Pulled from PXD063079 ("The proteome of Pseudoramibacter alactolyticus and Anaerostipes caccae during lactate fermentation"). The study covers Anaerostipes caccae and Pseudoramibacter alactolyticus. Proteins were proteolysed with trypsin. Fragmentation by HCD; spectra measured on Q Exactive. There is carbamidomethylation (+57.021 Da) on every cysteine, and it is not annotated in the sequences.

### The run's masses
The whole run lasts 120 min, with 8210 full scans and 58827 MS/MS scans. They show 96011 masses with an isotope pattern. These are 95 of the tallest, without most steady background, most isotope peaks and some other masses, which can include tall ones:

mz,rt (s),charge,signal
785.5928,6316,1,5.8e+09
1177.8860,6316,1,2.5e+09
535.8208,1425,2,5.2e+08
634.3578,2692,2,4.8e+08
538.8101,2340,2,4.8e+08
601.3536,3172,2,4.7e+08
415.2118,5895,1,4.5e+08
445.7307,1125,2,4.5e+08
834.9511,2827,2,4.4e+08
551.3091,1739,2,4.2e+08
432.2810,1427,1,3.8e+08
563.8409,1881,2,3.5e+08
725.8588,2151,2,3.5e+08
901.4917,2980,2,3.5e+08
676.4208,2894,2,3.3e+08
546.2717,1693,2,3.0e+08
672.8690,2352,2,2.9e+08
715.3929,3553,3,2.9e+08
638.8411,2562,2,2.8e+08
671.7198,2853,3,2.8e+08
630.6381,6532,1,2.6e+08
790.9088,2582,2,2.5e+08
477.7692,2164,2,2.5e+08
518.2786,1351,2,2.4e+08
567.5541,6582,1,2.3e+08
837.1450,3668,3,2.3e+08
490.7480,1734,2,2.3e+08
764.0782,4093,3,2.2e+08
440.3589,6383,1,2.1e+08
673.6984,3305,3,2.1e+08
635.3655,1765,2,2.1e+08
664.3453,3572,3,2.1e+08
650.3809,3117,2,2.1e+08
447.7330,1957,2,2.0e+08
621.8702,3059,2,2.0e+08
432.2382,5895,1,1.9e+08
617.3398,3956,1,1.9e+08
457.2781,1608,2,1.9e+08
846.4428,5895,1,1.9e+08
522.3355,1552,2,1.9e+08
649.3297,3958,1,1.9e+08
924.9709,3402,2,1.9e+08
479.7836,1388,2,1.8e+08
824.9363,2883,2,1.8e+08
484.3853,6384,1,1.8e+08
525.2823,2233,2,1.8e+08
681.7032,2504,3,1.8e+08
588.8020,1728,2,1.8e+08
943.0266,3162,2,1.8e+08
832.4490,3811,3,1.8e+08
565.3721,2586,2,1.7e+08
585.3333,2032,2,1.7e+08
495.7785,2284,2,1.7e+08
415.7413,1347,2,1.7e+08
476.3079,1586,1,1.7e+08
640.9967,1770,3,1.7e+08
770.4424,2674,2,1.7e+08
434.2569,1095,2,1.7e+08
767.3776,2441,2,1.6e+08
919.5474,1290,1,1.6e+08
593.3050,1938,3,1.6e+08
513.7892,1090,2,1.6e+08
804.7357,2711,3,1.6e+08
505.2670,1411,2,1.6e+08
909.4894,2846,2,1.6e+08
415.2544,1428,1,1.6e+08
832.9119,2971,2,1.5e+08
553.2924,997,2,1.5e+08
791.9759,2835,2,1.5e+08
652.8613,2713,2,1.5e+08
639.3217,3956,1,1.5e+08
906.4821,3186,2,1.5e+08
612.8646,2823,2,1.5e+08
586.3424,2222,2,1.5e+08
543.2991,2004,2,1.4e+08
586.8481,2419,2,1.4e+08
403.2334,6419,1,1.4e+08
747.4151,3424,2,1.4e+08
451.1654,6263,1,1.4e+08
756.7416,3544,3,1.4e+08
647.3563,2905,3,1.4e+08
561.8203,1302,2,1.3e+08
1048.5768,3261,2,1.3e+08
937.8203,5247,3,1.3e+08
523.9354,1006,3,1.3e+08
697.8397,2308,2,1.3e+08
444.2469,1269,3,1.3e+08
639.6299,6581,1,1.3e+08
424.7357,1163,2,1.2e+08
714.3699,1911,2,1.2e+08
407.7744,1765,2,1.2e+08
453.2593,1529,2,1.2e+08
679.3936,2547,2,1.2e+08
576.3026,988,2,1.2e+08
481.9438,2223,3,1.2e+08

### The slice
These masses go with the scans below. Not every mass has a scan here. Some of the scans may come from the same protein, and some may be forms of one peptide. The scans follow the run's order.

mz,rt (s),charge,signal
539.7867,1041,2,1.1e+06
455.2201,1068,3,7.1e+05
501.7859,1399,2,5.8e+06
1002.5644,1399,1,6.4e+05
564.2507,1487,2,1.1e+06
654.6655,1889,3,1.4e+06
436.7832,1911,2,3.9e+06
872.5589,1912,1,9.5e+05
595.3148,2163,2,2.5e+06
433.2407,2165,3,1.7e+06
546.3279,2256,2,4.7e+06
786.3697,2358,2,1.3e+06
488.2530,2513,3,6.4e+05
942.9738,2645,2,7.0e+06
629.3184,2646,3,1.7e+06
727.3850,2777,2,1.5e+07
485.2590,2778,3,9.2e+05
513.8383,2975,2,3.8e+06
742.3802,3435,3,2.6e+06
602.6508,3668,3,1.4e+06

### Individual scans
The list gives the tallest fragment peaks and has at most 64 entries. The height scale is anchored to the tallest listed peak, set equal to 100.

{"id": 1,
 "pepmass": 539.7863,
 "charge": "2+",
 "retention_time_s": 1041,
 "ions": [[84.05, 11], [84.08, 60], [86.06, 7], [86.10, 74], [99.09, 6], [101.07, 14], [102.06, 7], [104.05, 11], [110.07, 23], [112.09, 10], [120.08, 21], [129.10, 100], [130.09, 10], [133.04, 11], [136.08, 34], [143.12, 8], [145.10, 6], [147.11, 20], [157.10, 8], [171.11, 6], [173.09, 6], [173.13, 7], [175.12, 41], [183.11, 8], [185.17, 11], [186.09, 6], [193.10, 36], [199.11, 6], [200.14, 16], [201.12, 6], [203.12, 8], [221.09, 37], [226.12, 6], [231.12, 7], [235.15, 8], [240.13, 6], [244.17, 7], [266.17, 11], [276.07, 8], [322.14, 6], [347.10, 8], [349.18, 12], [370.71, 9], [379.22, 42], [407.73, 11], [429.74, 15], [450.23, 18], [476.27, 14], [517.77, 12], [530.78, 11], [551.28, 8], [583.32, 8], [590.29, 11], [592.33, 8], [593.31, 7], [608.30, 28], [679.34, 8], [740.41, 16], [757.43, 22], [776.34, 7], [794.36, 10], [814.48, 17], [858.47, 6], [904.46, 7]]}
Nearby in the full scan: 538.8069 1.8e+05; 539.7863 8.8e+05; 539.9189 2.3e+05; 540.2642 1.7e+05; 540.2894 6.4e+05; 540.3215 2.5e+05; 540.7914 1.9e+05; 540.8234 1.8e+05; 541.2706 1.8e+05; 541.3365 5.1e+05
Fragment matches:
  86.10 immonium L/I
  379.22 y6++
  175.12 y1
  221.09 b2
  193.10 a2
  136.08 immonium Y
  757.43 y6
  740.41 y6-NH3
  429.74 y7++
  530.78 precursor-H2O++
  84.05 immonium E-H2O
  266.17 y4++
  112.09 immonium R-NH3
  370.71 y6-NH3++
  583.32 int PESIR
  102.06 immonium E
  904.46 b8
  322.14 b3
  858.47 y7
Peptide matches:
1. GYTPESIRR [very likely]

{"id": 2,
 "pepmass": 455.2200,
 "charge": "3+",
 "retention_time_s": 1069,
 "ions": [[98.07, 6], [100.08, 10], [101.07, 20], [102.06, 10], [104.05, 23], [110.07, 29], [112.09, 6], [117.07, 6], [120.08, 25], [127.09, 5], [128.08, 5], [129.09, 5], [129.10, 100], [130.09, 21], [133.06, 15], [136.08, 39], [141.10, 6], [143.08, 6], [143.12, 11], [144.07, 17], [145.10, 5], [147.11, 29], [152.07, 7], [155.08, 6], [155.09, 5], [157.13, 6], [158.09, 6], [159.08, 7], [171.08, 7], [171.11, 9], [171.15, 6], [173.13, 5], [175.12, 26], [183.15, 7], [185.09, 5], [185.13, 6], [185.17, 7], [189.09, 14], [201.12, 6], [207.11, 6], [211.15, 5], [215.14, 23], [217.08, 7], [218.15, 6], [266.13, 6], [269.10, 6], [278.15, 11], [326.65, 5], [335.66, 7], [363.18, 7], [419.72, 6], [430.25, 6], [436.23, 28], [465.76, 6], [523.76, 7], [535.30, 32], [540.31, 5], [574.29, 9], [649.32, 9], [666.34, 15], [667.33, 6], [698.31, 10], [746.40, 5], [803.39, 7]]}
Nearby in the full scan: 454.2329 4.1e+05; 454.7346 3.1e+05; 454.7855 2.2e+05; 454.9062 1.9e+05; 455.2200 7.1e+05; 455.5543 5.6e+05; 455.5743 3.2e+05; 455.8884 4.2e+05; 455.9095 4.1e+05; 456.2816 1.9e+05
Fragment matches:
  535.30 y4
  110.07 immonium H
  436.23 y3
  175.12 y1
  120.08 immonium F
  104.05 immonium M
  666.34 y5
  189.09 a2
  698.31 b6
  574.29 y9++
  649.32 y5-NH3
  217.08 b2
  523.76 y8++
  158.09 y1-NH3
  112.09 immonium R-NH3
Peptide matches:
1. DTTKDHMVFNR [near certain]

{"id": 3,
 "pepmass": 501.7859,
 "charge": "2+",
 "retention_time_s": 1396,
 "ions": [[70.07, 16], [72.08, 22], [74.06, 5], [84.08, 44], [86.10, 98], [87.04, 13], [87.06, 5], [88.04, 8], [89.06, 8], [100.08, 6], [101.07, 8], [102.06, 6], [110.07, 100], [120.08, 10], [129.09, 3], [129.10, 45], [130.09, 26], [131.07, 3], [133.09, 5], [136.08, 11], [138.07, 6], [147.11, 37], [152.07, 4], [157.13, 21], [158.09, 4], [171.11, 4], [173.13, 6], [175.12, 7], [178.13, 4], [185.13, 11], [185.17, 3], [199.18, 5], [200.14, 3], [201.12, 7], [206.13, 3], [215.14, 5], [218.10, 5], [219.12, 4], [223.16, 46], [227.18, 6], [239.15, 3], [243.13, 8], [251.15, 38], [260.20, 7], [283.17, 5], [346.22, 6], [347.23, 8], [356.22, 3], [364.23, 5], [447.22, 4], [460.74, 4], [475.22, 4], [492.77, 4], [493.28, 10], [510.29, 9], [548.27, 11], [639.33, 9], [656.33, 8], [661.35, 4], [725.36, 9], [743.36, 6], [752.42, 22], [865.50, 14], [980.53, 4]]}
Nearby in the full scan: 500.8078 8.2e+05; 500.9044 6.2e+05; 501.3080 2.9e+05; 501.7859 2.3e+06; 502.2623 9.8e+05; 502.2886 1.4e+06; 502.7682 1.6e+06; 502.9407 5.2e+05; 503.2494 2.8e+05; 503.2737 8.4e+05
Fragment matches:
  110.07 immonium H
  86.10 immonium L/I
  223.16 a2
  129.10 y1-H2O
  84.08 immonium K-NH3
  251.15 b2
  147.11 y1
  130.09 y1-NH3
  752.42 y6
  865.50 y7
  136.08 immonium Y
  493.28 b4
  510.29 y4
  725.36 b6-H2O
  639.33 y5
  243.13 int IE
  656.33 b5
  347.23 y3
  201.12 int SL
  260.20 y2
  346.22 b3-H2O
  173.13 int SL-CO
  227.18 int LI
  102.06 immonium E
  199.18 int LI-CO
  364.23 b3
  215.14 int IE-CO
  356.22 int LIE
Peptide matches:
1. HLIEYSLK [near certain]

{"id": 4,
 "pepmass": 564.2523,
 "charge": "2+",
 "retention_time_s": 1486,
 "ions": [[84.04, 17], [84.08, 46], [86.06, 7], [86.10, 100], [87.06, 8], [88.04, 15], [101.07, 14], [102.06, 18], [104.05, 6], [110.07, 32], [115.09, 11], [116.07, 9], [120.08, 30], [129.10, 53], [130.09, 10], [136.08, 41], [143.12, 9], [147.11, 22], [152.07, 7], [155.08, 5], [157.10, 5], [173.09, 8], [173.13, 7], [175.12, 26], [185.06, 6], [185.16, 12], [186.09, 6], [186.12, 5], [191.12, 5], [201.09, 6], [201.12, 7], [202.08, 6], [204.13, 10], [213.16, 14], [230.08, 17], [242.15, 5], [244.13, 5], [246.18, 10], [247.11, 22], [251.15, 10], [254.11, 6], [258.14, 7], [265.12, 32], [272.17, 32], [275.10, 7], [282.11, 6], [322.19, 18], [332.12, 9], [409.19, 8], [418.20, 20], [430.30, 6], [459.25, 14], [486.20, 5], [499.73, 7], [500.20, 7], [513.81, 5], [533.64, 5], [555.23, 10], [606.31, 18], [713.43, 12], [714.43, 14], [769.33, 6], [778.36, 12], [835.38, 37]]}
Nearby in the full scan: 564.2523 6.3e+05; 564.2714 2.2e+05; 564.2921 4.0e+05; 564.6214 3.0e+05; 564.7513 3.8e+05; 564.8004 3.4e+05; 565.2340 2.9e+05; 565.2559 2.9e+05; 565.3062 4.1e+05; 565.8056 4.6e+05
Fragment matches:
  136.08 immonium Y
  835.38 y7
  265.12 a2
  110.07 immonium H
  120.08 immonium F
  175.12 y1
  418.20 y7++
  102.06 a1
  322.19 y2
  606.31 y4
  230.08 int GGD
  84.04 immonium E-H2O
  88.04 immonium D
  459.25 y3
  778.36 y6
  332.12 b3-H2O
  409.19 y7-H2O++
  275.10 b2-H2O
  499.73 y8++
Peptide matches:
1. EYGGDFHFR [near certain]

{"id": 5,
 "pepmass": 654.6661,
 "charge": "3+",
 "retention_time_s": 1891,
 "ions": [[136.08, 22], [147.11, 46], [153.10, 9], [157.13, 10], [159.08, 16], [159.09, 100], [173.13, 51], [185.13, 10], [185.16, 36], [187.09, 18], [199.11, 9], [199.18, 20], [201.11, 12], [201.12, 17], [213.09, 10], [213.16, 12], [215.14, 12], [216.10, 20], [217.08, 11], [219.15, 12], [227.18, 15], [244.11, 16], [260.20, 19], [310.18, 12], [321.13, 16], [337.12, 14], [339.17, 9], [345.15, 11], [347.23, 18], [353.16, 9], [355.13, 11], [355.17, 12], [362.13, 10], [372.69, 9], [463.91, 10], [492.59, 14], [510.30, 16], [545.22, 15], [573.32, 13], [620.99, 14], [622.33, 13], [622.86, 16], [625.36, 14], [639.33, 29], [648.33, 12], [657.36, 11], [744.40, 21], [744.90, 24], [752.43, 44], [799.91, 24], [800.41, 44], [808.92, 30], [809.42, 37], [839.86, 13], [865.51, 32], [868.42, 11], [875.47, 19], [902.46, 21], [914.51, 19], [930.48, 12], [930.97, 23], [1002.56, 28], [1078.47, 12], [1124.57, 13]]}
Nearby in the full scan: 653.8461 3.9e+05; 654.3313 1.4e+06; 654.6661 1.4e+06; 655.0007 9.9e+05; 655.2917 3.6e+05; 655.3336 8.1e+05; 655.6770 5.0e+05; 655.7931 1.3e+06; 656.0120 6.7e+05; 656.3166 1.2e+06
Fragment matches:
  159.09 immonium W
  173.13 int SL-CO
  147.11 y1
  752.43 y6
  800.41 y13-NH3++
  809.42 y13++ 13C
  865.51 y7
  808.92 y13++
  639.33 y5
  1002.56 y8
  744.90 y12++ 13C
  799.91 y13-H2O++
  930.97 y15++ 13C
  136.08 immonium Y
  744.40 y12++
  199.18 int LI-CO
  260.20 y2
  347.23 y3
  201.12 int SL
  159.08 b2
  244.11 int GW
  510.30 y4
  622.86 y10++
  227.18 int LI
  930.48 y15++
  648.33 precursor-H2O+++
  1078.47 b9-H2O
  345.15 b3
Peptide matches:
1. TGWENENKHLIEYSLK at M+1 [near certain]

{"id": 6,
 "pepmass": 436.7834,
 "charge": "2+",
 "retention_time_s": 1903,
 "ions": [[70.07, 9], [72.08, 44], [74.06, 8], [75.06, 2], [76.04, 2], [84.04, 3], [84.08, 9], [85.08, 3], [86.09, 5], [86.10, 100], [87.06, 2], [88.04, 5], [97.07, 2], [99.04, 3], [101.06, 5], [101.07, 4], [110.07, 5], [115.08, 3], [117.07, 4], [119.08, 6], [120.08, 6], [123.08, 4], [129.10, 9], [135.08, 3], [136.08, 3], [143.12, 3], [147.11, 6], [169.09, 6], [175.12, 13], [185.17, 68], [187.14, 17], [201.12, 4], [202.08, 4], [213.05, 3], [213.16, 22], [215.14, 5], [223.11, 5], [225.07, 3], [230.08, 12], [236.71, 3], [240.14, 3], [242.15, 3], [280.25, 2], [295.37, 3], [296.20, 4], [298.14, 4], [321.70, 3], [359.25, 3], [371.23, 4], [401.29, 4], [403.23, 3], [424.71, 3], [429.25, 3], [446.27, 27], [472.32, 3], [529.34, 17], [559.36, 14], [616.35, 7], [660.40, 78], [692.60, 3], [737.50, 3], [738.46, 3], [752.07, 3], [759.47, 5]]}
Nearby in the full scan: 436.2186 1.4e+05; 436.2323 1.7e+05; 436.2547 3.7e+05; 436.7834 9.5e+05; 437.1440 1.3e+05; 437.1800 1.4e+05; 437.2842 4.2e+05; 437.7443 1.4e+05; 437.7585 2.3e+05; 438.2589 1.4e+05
Fragment matches:
  86.10 immonium L/I
  660.40 y6
  185.17 a2
  72.08 immonium V
  446.27 y4
  213.16 b2
  187.14 int TL-CO
  559.36 y5
  175.12 y1
  74.06 immonium T
  759.47 y7
  215.14 int TL
  371.23 y7-H2O++
  201.12 int VT
  296.20 b3-H2O
  321.70 y6-H2O++
  429.25 y4-NH3
Peptide matches:
1. LVTLSALR [near certain]

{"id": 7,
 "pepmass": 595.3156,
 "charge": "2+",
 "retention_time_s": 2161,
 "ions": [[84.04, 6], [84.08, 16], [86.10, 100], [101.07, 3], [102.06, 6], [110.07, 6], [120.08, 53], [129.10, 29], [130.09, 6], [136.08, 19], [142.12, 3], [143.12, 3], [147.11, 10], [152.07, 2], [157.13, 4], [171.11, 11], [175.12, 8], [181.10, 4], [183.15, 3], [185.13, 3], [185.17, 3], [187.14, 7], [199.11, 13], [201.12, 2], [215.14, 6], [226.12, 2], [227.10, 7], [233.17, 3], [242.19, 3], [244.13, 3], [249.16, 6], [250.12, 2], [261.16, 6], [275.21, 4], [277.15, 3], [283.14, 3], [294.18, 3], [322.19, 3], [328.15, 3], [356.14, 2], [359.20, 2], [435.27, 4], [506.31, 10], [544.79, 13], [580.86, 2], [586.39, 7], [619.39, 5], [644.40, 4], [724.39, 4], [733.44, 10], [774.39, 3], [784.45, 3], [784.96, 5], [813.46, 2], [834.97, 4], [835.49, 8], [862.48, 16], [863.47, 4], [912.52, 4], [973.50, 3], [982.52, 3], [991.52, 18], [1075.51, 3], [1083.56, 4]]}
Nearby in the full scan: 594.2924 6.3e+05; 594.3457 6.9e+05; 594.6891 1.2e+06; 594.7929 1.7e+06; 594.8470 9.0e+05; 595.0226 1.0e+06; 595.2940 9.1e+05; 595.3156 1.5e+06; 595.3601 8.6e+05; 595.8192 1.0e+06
Fragment matches:
  86.10 immonium L/I
  120.08 immonium F
  991.52 y8
  862.48 y7
  544.79 y9++
  199.11 b2
  171.11 a2
  506.31 y4
  733.44 y6
  175.12 y1
  227.10 int PE
  84.04 immonium E-H2O
  102.06 immonium E
  619.39 y5
  157.13 int LA-CO
  181.10 b2-H2O
  435.27 y3
  328.15 b3
  322.19 y2
  973.50 y8-H2O
  185.13 int LA
  356.14 int PEE
Peptide matches:
1. TPEENLALFR [near certain]

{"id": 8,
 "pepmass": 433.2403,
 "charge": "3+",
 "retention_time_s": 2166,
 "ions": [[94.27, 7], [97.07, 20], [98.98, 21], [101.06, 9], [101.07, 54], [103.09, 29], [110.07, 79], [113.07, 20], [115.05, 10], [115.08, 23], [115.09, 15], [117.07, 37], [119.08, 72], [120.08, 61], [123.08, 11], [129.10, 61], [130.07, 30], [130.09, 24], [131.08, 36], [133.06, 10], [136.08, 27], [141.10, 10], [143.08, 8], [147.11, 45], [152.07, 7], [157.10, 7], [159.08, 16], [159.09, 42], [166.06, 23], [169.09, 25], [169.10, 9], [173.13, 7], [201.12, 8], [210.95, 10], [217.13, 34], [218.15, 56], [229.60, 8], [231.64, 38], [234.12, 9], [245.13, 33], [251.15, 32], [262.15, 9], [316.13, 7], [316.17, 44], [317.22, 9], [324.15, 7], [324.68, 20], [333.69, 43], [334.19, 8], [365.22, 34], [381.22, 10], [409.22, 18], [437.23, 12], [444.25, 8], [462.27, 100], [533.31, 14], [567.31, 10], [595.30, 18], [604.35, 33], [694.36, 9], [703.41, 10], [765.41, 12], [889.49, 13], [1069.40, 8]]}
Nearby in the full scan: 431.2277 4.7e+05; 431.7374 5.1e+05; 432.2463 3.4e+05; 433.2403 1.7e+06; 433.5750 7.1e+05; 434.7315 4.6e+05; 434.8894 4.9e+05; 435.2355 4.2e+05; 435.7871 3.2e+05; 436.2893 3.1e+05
Fragment matches:
  462.27 y4
  110.07 immonium H
  120.08 immonium F
  129.10 y1-H2O
  218.15 y2
  147.11 y1
  316.17 int APF
  159.09 immonium W
  231.64 y4++
  131.08 a2
  365.22 y3
  217.13 int PF-CO
  604.35 y6
  245.13 int PF
  251.15 int IH
  130.09 y1-NH3
  595.30 b5
  409.22 b4
  159.08 b2
  115.09 int AA-CO
  533.31 y5
  889.49 y8
  437.23 int IHW
  765.41 b7
  381.22 a4
  141.10 int AP-CO
  703.41 y7
  567.31 b11-H2O++
  169.10 int AP
  694.36 b6
  143.08 int AA
  201.12 y2-NH3
  324.15 int HW
Peptide matches:
1. GTIHWVAAPFAK [near certain]

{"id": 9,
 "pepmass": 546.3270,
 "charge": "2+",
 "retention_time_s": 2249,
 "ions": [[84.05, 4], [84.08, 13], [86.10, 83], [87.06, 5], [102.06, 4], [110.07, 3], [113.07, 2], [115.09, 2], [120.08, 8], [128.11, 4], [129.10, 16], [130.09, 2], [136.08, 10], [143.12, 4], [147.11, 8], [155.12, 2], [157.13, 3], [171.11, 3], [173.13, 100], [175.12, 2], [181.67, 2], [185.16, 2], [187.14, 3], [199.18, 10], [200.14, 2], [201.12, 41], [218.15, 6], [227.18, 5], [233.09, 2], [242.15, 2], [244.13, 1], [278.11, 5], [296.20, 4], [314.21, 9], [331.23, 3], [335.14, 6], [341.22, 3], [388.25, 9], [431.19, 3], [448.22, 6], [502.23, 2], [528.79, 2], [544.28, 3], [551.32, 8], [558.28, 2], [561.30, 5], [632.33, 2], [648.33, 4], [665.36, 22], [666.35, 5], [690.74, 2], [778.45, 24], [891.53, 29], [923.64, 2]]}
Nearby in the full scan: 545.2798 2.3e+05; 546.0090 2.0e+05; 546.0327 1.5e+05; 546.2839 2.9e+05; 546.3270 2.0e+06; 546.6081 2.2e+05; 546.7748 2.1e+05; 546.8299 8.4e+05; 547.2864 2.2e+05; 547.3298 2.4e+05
Fragment matches:
  173.13 a2
  86.10 immonium L/I
  201.12 b2
  891.53 y8
  778.45 y7
  665.36 y6
  129.10 y1-H2O
  84.08 immonium K-NH3
  199.18 int IL-CO
  136.08 immonium Y
  314.21 b3
  388.25 y4
  551.32 y5
  147.11 y1
  448.22 int LNYG
  218.15 y2
  335.14 int NYG
  227.18 int IL
  87.06 immonium N
  278.11 int NY
  143.12 int GL-CO
  296.20 b3-H2O
  648.33 y6-NH3
  331.23 y3
  341.22 int LLN
  171.11 int GL
  200.14 y2-H2O
  242.15 int GLA
  130.09 y1-NH3
Peptide matches:
1. SILLNYGLAK [near certain]

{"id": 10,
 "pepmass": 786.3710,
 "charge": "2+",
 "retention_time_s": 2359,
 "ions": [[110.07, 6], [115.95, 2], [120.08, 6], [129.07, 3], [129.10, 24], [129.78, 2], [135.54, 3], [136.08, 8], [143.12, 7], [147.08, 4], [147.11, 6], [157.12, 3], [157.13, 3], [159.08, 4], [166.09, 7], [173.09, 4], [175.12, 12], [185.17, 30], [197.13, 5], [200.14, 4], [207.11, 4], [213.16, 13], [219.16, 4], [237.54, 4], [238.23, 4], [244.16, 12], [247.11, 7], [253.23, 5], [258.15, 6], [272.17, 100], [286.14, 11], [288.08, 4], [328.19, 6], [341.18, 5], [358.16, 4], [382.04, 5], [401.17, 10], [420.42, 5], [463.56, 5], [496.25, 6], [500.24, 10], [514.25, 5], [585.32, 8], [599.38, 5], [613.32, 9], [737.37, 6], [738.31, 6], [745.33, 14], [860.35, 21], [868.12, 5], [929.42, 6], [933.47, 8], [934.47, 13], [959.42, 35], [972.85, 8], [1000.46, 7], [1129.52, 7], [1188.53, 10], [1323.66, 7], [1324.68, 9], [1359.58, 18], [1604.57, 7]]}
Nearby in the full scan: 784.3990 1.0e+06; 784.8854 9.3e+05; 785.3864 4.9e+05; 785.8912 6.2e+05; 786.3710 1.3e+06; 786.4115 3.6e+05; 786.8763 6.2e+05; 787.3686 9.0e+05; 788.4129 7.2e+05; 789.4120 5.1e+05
Fragment matches:
  272.17 y2
  959.42 y8
  185.17 a2
  860.35 y7
  1359.58 y12
  745.33 y6
  213.16 b2
  175.12 y1
  286.14 int DGI
  401.17 int DDGI
  500.24 b5
  613.32 b6
  585.32 a6
  1129.52 y10
  328.19 b3
  288.08 int DDG
Peptide matches:
1. LVDDGIVDGWDDPR [near certain]

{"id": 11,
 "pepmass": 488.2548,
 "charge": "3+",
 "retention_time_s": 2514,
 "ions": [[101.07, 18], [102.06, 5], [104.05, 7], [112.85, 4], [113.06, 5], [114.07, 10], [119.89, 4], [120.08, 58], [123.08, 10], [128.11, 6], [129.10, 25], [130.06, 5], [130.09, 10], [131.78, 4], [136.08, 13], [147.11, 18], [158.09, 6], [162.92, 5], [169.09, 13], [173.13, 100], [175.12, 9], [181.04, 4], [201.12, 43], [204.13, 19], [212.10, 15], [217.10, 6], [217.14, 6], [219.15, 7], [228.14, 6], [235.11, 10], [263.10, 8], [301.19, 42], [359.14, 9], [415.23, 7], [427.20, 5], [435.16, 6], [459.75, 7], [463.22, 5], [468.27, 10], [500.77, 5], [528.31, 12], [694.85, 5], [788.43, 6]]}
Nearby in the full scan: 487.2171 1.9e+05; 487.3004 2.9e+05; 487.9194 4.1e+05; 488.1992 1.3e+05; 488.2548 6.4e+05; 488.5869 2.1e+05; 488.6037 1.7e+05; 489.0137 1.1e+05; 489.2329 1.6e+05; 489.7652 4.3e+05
Fragment matches: no ion series assigned
Peptide matches: unidentified

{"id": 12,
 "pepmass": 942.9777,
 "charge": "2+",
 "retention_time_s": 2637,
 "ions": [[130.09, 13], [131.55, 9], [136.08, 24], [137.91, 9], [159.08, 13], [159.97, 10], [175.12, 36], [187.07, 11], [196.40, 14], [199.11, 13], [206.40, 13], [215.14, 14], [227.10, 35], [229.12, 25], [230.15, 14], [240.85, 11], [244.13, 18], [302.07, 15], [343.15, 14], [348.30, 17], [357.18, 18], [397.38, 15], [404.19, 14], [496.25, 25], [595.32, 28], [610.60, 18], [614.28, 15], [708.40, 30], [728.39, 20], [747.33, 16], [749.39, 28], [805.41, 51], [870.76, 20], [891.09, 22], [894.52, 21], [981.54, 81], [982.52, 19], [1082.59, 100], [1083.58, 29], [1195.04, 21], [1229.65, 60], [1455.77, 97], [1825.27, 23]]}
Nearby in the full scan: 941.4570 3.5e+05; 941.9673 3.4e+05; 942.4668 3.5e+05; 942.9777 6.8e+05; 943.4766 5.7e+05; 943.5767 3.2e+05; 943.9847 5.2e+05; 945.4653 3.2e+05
Fragment matches:
  1082.59 y10
  1455.77 y13
  981.54 y9
  1229.65 y11
  175.12 y1
  227.10 int PE
  708.40 y6
  595.32 y5
  496.25 y4
  229.12 b2
  136.08 immonium Y
  728.39 y13++
  199.11 int PE-CO
Peptide matches:
1. LDSNPEFTSSVIVSYAR [near certain]

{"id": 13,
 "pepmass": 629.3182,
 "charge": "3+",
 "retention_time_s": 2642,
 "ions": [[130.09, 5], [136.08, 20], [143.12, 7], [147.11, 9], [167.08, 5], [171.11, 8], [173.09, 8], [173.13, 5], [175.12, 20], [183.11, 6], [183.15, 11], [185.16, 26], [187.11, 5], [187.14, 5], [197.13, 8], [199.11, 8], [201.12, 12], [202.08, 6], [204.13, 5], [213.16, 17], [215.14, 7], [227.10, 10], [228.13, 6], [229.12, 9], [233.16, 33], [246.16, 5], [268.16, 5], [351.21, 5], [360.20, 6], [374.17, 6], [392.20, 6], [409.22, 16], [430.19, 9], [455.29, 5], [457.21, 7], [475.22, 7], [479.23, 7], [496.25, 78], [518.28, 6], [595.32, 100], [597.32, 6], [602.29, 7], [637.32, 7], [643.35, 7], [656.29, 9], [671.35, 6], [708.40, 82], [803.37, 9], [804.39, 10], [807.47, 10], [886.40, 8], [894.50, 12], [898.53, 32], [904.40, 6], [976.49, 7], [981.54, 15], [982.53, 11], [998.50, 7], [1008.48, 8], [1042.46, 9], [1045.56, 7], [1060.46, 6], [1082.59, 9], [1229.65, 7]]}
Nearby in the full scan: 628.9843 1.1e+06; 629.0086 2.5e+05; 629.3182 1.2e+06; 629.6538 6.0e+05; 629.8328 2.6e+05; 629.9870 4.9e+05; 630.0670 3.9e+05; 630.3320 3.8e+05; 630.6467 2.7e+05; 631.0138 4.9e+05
Fragment matches:
  595.32 y5
  708.40 y6
  496.25 y4
  185.16 int VI-CO
  175.12 y1
  136.08 immonium Y
  213.16 int VI
  409.22 y3
  981.54 y9
  894.50 y8
  201.12 a2
  227.10 int PE
  807.47 y7
  1082.59 y10
  656.29 b6
  229.12 b2
  430.19 b4
  886.40 b8-H2O
  199.11 int PE-CO
  1229.65 y11
  475.22 int PEFT
  479.23 y4-NH3
  1060.46 b10-H2O
  904.40 b8
  392.20 y3-NH3
  374.17 int PEF
  202.08 int SN
  187.11 int SV
  246.16 y2
Peptide matches:
1. LDSNPEFTSSVIVSYAR at M+1 [near certain]

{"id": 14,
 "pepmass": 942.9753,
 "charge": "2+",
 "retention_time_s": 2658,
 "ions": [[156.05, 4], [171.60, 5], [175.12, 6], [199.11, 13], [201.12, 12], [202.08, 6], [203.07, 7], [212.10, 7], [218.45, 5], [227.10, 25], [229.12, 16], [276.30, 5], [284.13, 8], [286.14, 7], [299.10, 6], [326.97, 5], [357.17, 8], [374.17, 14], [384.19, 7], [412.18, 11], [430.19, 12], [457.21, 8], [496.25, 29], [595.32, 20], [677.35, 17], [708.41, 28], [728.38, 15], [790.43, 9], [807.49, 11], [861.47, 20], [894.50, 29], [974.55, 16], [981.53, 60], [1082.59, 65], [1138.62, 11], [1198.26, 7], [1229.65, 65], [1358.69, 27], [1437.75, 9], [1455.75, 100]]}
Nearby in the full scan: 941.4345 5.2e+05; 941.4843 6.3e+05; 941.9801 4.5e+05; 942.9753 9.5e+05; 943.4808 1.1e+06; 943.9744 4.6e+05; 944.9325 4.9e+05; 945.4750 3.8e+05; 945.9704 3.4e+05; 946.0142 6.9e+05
The same precursor as scan 12 and at about the same time. Recurring here: that scan's y4, y5, y6, y9, y10, y11, y13 and y13++.
Fragment matches:
  1455.75 y13
  1082.59 y10
  1229.65 y11
  981.53 y9
  496.25 y4
  894.50 y8
  708.41 y6
  1358.69 y12
  227.10 int PE
  595.32 y5
  229.12 b2
  728.38 y13++
  374.17 int PEF
  199.11 int PE-CO
  201.12 a2
  430.19 b4
  412.18 b4-H2O
  212.10 int NP
  203.07 int DS
  175.12 y1
  202.08 int SN
Peptide matches:
1. LDSNPEFTSSVIVSYAR [near certain]

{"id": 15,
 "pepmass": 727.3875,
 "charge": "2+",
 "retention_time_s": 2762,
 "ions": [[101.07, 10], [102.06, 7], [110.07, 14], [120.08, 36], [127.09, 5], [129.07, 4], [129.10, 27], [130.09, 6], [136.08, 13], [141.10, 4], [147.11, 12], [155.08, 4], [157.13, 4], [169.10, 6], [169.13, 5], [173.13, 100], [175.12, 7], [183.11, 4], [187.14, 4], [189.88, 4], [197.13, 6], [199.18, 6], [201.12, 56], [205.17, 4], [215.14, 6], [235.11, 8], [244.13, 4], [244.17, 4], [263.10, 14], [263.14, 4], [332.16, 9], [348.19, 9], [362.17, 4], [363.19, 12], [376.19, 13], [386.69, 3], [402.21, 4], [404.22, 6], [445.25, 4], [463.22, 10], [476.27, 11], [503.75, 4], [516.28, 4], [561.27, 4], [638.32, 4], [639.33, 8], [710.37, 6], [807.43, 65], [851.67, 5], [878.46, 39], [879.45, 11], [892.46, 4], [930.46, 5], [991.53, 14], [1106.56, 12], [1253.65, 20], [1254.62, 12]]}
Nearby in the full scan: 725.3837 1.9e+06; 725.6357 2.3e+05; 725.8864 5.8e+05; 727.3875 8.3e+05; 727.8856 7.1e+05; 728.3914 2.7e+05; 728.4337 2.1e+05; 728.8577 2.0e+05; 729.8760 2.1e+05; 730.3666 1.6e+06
Fragment matches:
  173.13 a2
  807.43 y7
  201.12 b2
  878.46 y8
  120.08 immonium F
  129.10 y1-H2O
  1253.65 y11
  991.53 y9
  263.10 int FD
  376.19 int FDI
  136.08 immonium Y
  363.19 y3
  147.11 y1
  1106.56 y10
  476.27 y4
  463.22 b4
  348.19 b3
  332.16 int PAY
  639.33 y5
  235.11 int AY
  102.06 immonium E
  169.10 int AP
  710.37 y6
  404.22 y7++
  130.09 y1-NH3
  183.11 b2-H2O
  362.17 int VFD
  141.10 int AP-CO
Peptide matches:
1. TVFDIAPAYLSEK [near certain]

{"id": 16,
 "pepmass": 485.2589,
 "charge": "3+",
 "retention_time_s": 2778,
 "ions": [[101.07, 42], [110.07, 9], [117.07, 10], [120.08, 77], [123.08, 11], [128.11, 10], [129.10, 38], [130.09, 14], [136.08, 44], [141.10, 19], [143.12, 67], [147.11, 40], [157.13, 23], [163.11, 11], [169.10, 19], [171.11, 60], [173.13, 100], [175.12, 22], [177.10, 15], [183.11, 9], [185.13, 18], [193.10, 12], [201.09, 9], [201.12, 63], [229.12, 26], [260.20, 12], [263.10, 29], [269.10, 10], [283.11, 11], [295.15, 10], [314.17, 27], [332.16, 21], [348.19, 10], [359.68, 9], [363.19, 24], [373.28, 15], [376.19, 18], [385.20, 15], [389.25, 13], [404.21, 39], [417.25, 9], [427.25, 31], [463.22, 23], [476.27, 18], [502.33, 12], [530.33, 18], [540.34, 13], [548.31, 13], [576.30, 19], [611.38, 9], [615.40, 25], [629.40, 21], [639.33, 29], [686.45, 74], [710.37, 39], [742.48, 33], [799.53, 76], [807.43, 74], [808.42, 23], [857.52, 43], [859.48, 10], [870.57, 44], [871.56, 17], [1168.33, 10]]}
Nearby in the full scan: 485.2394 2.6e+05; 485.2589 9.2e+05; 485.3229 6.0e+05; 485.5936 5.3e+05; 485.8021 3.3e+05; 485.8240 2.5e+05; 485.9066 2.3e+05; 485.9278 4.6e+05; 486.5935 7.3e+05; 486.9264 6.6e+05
Same neutral mass as scan 15, at another charge and at about the same time. Recurring here: that scan's b4, y1, y3, y4, y5, y6, y7 and y7++.
Fragment matches:
  173.13 a2
  120.08 immonium F
  807.43 y7
  201.12 b2
  136.08 immonium Y
  147.11 y1
  710.37 y6
  404.21 y7++
  129.10 y1-H2O
  639.33 y5
  363.19 y3
  463.22 b4
  332.16 int PAY
  576.30 b5
  376.19 int FDI
  476.27 y4
  130.09 y1-NH3
  548.31 a5
  348.19 b3
  183.11 b2-H2O
Peptide matches:
1. TVFDIAPAYLSEK [near certain]
Probable co-eluting peptide: VAIAEILLK/2 at m/z 485.32, with b2 171.11, y2 260.20, y3 373.28, y5 615.40, y6 686.45, y7 799.53

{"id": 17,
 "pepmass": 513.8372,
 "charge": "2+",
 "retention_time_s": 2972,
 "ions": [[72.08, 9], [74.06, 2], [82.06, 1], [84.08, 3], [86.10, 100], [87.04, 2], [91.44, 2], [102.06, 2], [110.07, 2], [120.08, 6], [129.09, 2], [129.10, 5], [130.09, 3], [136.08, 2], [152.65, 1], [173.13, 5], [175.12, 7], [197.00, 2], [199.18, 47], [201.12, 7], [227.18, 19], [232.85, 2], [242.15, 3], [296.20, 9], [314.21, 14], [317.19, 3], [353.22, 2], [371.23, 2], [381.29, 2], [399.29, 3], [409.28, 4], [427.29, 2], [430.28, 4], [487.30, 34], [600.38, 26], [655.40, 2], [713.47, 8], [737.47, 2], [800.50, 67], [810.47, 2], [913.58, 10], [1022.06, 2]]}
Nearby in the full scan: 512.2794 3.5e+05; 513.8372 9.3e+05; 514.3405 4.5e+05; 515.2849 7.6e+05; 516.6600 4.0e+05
Fragment matches:
  86.10 immonium L/I
  800.50 y8
  199.18 a2
  487.30 y5
  600.38 y6
  227.18 b2
  314.21 b3
  913.58 y9
  296.20 b3-H2O
  713.47 y7
  201.12 int LS
  175.12 y1
  173.13 int LS-CO
  430.28 y4
  409.28 b4-H2O
  242.15 int GLA
  399.29 a4
  317.19 y3
  427.29 b4
  371.23 int SLLG
Peptide matches:
1. ILSLLGLAAR [near certain]

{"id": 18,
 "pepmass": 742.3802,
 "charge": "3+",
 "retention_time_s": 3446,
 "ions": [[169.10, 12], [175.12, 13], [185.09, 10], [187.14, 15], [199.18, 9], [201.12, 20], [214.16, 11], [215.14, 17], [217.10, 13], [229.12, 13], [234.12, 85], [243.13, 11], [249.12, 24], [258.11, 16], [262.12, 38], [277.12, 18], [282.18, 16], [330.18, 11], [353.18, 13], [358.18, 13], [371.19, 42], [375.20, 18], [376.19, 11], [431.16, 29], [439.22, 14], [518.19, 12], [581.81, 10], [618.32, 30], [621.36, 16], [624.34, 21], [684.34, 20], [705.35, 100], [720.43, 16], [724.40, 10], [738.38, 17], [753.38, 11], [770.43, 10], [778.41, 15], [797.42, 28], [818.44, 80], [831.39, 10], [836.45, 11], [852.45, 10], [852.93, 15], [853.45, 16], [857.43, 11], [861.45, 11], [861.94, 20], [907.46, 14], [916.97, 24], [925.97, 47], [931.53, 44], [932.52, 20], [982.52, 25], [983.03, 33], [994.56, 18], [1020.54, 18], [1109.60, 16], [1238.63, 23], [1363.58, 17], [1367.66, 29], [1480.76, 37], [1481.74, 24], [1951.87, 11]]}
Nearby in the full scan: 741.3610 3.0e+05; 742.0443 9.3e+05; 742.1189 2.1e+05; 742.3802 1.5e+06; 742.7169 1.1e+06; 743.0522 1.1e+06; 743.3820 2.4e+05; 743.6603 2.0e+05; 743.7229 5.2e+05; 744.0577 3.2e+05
Fragment matches:
  234.12 a2
  925.97 y15++
  371.19 int IEQ
  262.12 b2
  1480.76 y12
  983.03 y16++ 13C
  1367.66 y11
  797.42 y13++
  982.52 y16++
  916.97 y15-H2O++
  1238.63 y10
  624.34 y5
  684.34 y11++
  375.20 b3
  994.56 y8
  1109.60 y9
  852.93 y14-NH3++
  439.22 y3
  353.18 int IEQ-H2O
  358.18 b3-NH3
  753.38 y6
  861.45 y14++
  852.45 y14-H2O++
Peptide matches:
1. NFIEQIIEEDLKEGKYEK [very likely]

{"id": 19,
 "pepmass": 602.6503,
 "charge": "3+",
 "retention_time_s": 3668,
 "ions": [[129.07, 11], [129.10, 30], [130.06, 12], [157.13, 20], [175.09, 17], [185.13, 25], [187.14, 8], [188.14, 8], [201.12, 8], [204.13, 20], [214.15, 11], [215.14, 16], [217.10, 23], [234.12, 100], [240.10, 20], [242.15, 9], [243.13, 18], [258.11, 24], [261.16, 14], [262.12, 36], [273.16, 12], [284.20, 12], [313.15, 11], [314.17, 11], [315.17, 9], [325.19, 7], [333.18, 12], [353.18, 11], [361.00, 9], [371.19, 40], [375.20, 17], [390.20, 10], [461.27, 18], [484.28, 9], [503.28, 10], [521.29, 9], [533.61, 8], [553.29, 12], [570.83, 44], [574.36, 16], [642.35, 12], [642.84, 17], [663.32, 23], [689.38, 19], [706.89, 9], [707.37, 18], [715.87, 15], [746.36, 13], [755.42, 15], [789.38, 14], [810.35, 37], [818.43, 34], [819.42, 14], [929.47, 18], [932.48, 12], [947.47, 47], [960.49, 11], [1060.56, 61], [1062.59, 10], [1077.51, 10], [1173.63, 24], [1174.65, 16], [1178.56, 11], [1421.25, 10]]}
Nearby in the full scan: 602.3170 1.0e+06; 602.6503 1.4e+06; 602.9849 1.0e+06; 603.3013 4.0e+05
Fragment matches:
  234.12 a2
  1060.56 y9
  947.47 y8
  371.19 int IEQ
  262.12 b2
  818.43 y7
  129.10 y1-H2O
  1173.63 y10
  258.11 int EQ
  240.10 int EQ-H2O
  204.13 y2
  689.38 y6
  243.13 int IE
  461.27 y4
  929.47 y8-H2O
  642.84 y11-NH3++
  375.20 b3
  574.36 y5
  215.14 int IE-CO
  715.87 y12++
  333.18 y3
  642.35 y11-H2O++
  214.15 int QI-CO
  353.18 int IEQ-H2O
  390.20 int FIE
  484.28 int IEQI
  242.15 int QI
  315.17 y3-H2O
Peptide matches:
1. NFIEQIIEEDLKEGK at M+1 [near certain]

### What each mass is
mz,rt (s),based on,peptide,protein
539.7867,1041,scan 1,GYTPESIRR,glnS
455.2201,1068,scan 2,DTTKDHMVFNR,glnS
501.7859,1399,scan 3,HLIEYSLK,Meso-diaminopimelate D-dehydrogenase (B0MGK4)
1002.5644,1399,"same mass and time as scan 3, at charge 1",HLIEYSLK,Meso-diaminopimelate D-dehydrogenase (B0MGK4)
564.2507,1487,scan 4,EYGGDFHFR,glnS
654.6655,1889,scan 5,TGWENENKHLIEYSLK at M+1,Meso-diaminopimelate D-dehydrogenase (B0MGK4)
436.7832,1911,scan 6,LVTLSALR,glnS
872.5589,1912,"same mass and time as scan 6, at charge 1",LVTLSALR,glnS
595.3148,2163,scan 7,TPEENLALFR,glnS
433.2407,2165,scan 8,GTIHWVAAPFAK,glnS
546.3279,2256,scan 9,SILLNYGLAK,glnS
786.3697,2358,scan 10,LVDDGIVDGWDDPR,glnS
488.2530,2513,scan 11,unknown,-
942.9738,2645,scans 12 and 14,LDSNPEFTSSVIVSYAR,Meso-diaminopimelate D-dehydrogenase (B0MGK4)
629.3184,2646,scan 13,LDSNPEFTSSVIVSYAR at M+1,Meso-diaminopimelate D-dehydrogenase (B0MGK4)
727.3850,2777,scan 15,TVFDIAPAYLSEK,Meso-diaminopimelate D-dehydrogenase (B0MGK4)
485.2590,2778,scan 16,TVFDIAPAYLSEK,Meso-diaminopimelate D-dehydrogenase (B0MGK4)
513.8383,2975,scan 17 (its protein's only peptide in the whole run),ILSLLGLAAR,Ribosomal protein L7Ae (B0MD25) (rests on one peptide)
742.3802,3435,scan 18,NFIEQIIEEDLKEGKYEK,glnS
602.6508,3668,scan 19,NFIEQIIEEDLKEGK at M+1,glnS

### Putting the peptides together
- Scans 1, 2, 4, 6, 7, 8, 9, 10, 18 and 19: 10 peptides of Glutamine--tRNA ligase (glnS, B0MGP1, Anaerostipes caccae). These scans cover residues 8-25, 45-63, 148-157, 275-296, 299-307, 454-465 and 531-541 of its 552 residues.
- Scans 3, 5, 12, 13, 14, 15 and 16: 4 peptides of Meso-diaminopimelate D-dehydrogenase (ANACAC_02722, B0MGK4, Anaerostipes caccae). These scans cover residues 259-291 and 306-318 of its 328 residues.